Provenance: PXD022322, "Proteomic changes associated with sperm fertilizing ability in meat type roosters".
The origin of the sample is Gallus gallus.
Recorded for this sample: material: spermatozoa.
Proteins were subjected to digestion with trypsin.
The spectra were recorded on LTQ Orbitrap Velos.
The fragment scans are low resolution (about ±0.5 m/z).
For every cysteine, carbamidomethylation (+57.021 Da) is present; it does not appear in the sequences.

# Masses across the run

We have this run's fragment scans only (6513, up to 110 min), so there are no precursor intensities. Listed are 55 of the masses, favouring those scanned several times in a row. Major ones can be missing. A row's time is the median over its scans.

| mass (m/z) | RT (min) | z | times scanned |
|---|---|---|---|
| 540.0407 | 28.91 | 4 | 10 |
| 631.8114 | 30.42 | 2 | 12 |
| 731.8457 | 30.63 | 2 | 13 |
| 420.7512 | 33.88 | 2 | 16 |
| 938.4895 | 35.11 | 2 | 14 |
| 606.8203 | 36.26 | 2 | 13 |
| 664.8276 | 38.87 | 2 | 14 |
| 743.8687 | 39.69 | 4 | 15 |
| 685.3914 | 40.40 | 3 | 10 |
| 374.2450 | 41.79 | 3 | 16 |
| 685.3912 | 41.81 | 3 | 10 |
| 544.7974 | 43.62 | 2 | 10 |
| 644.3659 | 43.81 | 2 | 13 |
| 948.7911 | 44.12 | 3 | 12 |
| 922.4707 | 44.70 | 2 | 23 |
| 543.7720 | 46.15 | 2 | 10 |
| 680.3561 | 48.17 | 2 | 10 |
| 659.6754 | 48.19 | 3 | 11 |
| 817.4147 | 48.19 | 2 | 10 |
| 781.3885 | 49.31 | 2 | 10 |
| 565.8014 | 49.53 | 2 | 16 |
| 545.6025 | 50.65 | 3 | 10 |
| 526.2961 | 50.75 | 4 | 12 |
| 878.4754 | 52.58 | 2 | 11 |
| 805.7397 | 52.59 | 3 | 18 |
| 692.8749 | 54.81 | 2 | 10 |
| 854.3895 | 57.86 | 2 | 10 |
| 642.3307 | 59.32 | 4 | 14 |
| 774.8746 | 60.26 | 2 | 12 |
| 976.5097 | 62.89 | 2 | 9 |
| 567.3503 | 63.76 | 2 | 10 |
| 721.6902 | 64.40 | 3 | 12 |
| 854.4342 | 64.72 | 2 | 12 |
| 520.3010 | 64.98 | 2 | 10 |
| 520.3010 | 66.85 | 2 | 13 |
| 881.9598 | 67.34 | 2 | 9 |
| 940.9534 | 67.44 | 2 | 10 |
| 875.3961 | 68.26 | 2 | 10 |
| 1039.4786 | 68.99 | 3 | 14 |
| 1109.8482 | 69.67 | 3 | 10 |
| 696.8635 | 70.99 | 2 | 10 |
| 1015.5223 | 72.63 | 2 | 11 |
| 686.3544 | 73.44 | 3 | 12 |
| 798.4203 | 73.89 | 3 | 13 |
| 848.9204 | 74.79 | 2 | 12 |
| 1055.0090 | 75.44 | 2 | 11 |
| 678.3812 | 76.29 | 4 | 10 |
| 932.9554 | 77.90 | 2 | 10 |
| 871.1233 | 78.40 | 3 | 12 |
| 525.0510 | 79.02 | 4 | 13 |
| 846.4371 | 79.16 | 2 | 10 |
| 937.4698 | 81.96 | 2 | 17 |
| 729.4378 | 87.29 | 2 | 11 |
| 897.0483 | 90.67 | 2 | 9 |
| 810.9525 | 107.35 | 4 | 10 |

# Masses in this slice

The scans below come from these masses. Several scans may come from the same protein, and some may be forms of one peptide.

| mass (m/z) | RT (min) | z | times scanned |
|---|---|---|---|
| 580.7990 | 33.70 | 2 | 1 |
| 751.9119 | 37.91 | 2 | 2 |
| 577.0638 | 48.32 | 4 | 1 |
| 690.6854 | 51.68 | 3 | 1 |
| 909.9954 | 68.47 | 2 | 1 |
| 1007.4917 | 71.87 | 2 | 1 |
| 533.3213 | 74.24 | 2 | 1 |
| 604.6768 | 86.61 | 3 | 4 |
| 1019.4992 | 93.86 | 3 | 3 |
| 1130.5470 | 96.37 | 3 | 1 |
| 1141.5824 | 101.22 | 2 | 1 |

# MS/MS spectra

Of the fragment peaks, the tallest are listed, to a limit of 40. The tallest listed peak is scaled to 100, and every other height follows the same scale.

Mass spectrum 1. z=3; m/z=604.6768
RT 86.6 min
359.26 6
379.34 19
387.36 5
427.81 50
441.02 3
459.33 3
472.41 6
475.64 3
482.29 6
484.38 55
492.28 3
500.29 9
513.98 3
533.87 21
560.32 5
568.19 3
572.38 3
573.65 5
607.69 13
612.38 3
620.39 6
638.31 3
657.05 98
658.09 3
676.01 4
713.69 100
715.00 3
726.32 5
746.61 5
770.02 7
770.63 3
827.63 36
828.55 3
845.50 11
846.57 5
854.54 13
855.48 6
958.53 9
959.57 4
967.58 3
Likeliest peptide: GTDILVFVLPHQFIGR
Reliability: 99%
From: Glycerol-3-phosphate dehydrogenase [NAD(+)] (GPD1L2, A0A8V0ZEK2)
What each peak is:
713.69,y12++
657.05,y11++
484.38,y8++
427.81,y7++
827.63,y14++
533.87,y9++
379.34,y6++
854.54,y7
607.69,y10++
845.50,b8
958.53,b9
500.29,b5
770.02,y13++
855.48,y7 isotope
620.39,y5
359.26,a4
482.29,b5-H2O
387.36,b4
846.57,b8 isotope
959.57,b9 isotope
492.28,y4
967.58,y8

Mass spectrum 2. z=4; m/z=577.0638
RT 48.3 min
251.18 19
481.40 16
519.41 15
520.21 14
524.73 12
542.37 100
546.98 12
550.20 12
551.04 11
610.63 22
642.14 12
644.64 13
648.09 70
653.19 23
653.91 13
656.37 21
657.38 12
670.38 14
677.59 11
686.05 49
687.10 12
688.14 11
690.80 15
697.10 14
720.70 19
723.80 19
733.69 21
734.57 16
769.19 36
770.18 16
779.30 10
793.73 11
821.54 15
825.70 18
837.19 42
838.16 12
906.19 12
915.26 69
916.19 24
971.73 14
Likeliest peptide: HLLIGVSSDRGLCGAIHTSIAK
Reliability: 99%
From: ATP synthase subunit gamma (ATP5C1, A0A8V0XSQ1)
What each peak is:
648.09,y19+++
915.26,y18++
686.05,y20+++
837.19,y16++
769.19,b15++
610.63,y18+++
733.69,b14++
656.37,y6
251.18,b2
720.70,b21+++ or b7
825.70,b16++
519.41,y5
971.73,y19++
793.73,y15++

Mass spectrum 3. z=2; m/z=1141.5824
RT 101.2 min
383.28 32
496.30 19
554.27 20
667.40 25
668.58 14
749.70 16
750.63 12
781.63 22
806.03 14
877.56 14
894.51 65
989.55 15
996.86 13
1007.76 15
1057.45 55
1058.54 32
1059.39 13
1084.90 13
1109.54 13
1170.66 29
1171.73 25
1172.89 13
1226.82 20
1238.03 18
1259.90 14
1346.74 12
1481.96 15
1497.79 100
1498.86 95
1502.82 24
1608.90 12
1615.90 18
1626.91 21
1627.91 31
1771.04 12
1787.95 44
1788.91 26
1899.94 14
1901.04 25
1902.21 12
Likeliest peptide: [+42.0106]-AGVLLCEPTELYNILNQHR
Reliability: 99%
From: Tyrosine-protein phosphatase domain-containing protein (A0A8V1AJI2)
What each peak is:
1497.79,y12
1498.86,y12 isotope
894.51,y7
1057.45,y8
383.28,b4
1058.54,y8 isotope
1170.66,y9
1171.73,y9 isotope
667.40,y5
1502.82,b13
1626.91,y13
554.27,y4
496.30,b5
1615.90,b14
749.70,y12++
1899.94,y15
877.56,y7-NH3
668.58,y5 isotope
1608.90,y13-H2O

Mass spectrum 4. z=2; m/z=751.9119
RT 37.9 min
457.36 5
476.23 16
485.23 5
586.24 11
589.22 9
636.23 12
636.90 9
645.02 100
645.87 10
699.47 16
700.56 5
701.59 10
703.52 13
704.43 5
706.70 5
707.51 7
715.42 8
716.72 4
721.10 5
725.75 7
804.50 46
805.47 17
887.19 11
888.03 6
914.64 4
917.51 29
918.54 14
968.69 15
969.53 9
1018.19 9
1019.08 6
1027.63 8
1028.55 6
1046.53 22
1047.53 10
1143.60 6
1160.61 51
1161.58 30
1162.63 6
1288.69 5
Likeliest peptide: TLKNEITNLSNAGK
Reliability: 99%
From: ATP synthase subunit gamma (ATP5C1, A0A8V0XSQ1)
What each peak is:
645.02,y12++
1160.61,y11
804.50,y8
1161.58,y11 isotope
917.51,y9
1046.53,y10
805.47,y8 isotope
699.47,b6
476.23,y5
918.54,y9 isotope
703.52,y7
586.24,b5
701.59,y13++
1047.53,y10 isotope
589.22,y6
1027.63,b9
1143.60,y11-NH3
457.36,b4
1288.69,y12
700.56,b6 isotope
704.43,y7 isotope
914.64,b8

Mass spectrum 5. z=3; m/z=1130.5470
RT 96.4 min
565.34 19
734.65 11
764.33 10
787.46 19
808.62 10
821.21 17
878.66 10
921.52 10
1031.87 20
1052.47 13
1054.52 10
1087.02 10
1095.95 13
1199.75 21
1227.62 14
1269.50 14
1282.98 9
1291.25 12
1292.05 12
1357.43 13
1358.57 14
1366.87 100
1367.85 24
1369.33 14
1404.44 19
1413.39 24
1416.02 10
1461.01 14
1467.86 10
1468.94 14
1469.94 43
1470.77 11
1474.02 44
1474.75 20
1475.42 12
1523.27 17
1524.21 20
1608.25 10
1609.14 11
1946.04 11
Likeliest peptide: RPPSFGDASVIASELLNSGYEFDEGSVIYNR
Reliability: 90%
From: ATP synthase subunit gamma (ATP5C1, A0A8V0XSQ1)
What each peak is:
1469.94,b28++
1413.39,b27++
1199.75,y10
1031.87,b20++
1474.75,y12-NH3
1404.44,b27-H2O++
565.34,y4
821.21,b16++
1461.01,b28-H2O++
1052.47,y9
1095.95,b21++
1292.05,b24++
1467.86,y27-H2O++
1608.25,b30++ or y30-H2O++
921.52,b18++
1087.02,b21-H2O++
764.33,b15++
808.62,y7

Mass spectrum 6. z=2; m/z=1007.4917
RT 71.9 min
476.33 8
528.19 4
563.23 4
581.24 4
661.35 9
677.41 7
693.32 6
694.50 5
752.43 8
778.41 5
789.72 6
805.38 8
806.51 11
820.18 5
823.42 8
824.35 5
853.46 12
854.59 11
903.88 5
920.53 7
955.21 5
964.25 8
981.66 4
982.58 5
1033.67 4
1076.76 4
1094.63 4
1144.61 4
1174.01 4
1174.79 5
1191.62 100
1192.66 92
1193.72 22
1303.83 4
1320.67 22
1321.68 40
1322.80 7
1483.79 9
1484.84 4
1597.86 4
Likeliest peptide: ISSENYEPLQTYLEATR
Reliability: 99%
From: Sperm associated antigen 17 (SPAG17, A0A8V0ZU97)
What each peak is:
1191.62,y10
1192.66,y10 isotope
1320.67,y11
853.46,y7
806.51,b7-NH3
1483.79,y12
752.43,y6
823.42,b7
805.38,b7-H2O
476.33,y4
920.53,b8
677.41,b6-NH3
1174.79,y10-NH3
824.35,b7 isotope
1484.84,y12 isotope
1094.63,y9
1076.76,y9-H2O
981.66,y8
1033.67,b9
1597.86,y13
1144.61,b10-NH3
1303.83,y11-NH3

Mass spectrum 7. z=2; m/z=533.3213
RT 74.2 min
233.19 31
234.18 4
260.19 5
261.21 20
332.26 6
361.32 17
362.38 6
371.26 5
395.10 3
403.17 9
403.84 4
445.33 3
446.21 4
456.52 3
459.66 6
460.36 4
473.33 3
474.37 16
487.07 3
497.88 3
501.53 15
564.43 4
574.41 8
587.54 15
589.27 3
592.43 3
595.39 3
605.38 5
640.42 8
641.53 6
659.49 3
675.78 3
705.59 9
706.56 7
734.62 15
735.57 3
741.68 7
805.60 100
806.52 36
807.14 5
Likeliest peptide: FLAM[+15.9949]LLTLK
Reliability: 99%
From: Long-chain-fatty-acid--CoA ligase ACSBG2 (ACSBG2, Q5ZKR7)
What each peak is:
805.60,y7
233.19,a2
261.21,b2
361.32,y3
474.37,y4
587.54,y5
734.62,y6
705.59,b6
403.17,y7++
574.41,b5-H2O
332.26,b3
362.38,y3 isotope
260.19,y2
564.43,a5
735.57,y6 isotope
592.43,b5

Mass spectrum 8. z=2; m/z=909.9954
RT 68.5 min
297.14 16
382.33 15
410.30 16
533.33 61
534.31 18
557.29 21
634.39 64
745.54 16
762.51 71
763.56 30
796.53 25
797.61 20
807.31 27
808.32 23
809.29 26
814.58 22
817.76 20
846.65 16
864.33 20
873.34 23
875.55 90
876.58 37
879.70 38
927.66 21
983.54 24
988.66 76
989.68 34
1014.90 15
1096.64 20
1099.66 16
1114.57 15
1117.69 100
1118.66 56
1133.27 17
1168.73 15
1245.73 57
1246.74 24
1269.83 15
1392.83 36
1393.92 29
Likeliest peptide: QGQIFKELLQTPNFR
Reliability: 99%
From: Glycerol-3-phosphate dehydrogenase [NAD(+)] (GPD1L2, A0A8V0ZEK2)
What each peak is:
1117.69,y9
875.55,y7
988.66,y8
762.51,y6
634.39,y5
533.33,y4
1245.73,y10
1118.66,y9 isotope
876.58,y7 isotope
1392.83,y11
989.68,y8 isotope
763.56,y6 isotope
1393.92,y11 isotope
1246.74,y10 isotope
557.29,b5-NH3
817.76,y13++
534.31,y4 isotope
1099.66,y9-H2O
297.14,b3-NH3
410.30,b4-NH3
1269.83,b11-NH3
1168.73,b10-NH3

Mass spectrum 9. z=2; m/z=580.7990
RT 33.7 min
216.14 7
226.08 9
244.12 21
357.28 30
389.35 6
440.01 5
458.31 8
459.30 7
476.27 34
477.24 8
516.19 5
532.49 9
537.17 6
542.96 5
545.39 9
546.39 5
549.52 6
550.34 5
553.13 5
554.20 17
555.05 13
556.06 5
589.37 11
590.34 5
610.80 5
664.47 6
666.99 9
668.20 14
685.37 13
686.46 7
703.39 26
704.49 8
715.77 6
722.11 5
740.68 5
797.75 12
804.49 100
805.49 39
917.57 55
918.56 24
Against scan 4, the neutral mass is about 342.23 Da lighter. The peaks in common include scan 4's y5, y6, y7, y8 and y9. Shifted by that mass: scan 4's b5 to 244.12 (b2 here), b6 to 357.28 (b3 here), b9 to 685.37 (b6 here).
Likeliest peptide: NEITNLSNAGK
Reliability: 99%
From: ATP synthase subunit gamma (ATP5C1, A0A8V0XSQ1)
What each peak is:
804.49,y8
917.57,y9
805.49,y8 isotope
476.27,y5
357.28,b3
703.39,y7
918.56,y9 isotope
244.12,b2
685.37,b6
589.37,y6
226.08,b2-H2O
477.24,y5 isotope
458.31,b4
704.49,y7 isotope
216.14,a2
389.35,y4
590.34,y6 isotope

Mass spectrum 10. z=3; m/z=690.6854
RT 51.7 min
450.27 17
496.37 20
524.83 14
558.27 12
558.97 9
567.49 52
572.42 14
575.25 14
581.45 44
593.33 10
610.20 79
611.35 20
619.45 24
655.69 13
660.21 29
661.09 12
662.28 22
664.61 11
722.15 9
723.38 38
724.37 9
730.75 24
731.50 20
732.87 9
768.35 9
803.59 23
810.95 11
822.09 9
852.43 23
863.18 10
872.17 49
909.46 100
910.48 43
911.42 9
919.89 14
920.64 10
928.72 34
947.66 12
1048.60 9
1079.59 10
Likeliest peptide: TLIHKPDADGIGEICFAGR
Reliability: 99%
From: Long-chain-fatty-acid--CoA ligase ACSBG2 (ACSBG2, Q5ZKR7)
What each peak is:
909.46,y8
610.20,y5
872.17,y16++
581.45,b11++
910.48,y8 isotope
723.38,y6
928.72,y17++
852.43,y7
803.59,y15++
496.37,b9++
611.35,y5 isotope
450.27,y4
572.42,b11-H2O++
524.83,b10++
810.95,b15++
593.33,b5 or y5-NH3
1079.59,y10
724.37,y6 isotope
722.15,b14-H2O++
1048.60,b10

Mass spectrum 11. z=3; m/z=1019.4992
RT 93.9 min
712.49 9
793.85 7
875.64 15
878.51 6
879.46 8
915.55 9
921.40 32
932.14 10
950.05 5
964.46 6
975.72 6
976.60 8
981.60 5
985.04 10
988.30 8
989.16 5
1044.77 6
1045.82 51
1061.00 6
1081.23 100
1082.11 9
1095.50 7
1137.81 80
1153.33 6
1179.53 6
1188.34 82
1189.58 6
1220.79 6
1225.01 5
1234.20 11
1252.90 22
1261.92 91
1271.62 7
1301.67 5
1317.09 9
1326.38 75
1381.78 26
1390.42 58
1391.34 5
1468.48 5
Likeliest peptide: NYQEFTLANILYYSLKESTTSEQSAR
Reliability: 99%
From: ATP synthase subunit gamma (ATP5C1, A0A8V0XSQ1)
What each peak is:
1081.23,y19++
1261.92,y22++
1188.34,y21++
1137.81,y20++
1326.38,y23++
1390.42,y24++
1045.82,y18++
1252.90,y22-H2O++
875.64,y15++
1234.20,b21++
932.14,y16++
1317.09,y23-H2O++
712.49,y13++
988.30,y17++
793.85,y14++
1095.50,y10

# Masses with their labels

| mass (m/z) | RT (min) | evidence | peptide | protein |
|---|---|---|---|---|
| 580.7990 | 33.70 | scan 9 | NEITNLSNAGK | ATP5C1 |
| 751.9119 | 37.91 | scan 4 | TLKNEITNLSNAGK | ATP5C1 |
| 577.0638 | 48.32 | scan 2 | HLLIGVSSDRGLCGAIHTSIAK | ATP5C1 |
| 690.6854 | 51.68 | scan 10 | TLIHKPDADGIGEICFAGR | ACSBG2 |
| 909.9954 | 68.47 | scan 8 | QGQIFKELLQTPNFR | GPD1L2 |
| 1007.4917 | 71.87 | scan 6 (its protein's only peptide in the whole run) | ISSENYEPLQTYLEATR | SPAG17 (rests on one peptide) |
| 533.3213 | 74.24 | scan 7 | FLAM[+15.9949]LLTLK | ACSBG2 |
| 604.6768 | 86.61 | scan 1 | GTDILVFVLPHQFIGR | GPD1L2 |
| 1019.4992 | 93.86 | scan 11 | NYQEFTLANILYYSLKESTTSEQSAR | ATP5C1 |
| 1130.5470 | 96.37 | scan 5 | RPPSFGDASVIASELLNSGYEFDEGSVIYNR | ATP5C1 |
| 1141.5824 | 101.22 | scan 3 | [+42.0106]-AGVLLCEPTELYNILNQHR | Tyrosine-protein phosphatase domain-containing protein (A0A8V1AJI2) |

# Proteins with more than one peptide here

- Scans 1 and 8: 2 peptides of Glycerol-3-phosphate dehydrogenase [NAD(+)] (GPD1L2, A0A8V0ZEK2). These scans cover residues 116-131 and 204-218 of its 380 residues.
- Scans 2, 4, 5, 9 and 11: 5 peptides of ATP synthase subunit gamma (ATP5C1, A0A8V0XSQ1). These scans cover residues 93-128, 161-191 and 230-255 of its 300 residues.
- Scans 7 and 10: 2 peptides of Long-chain-fatty-acid--CoA ligase ACSBG2 (ACSBG2, Q5ZKR7). These scans cover residues 505-523 and 606-614 of its 763 residues.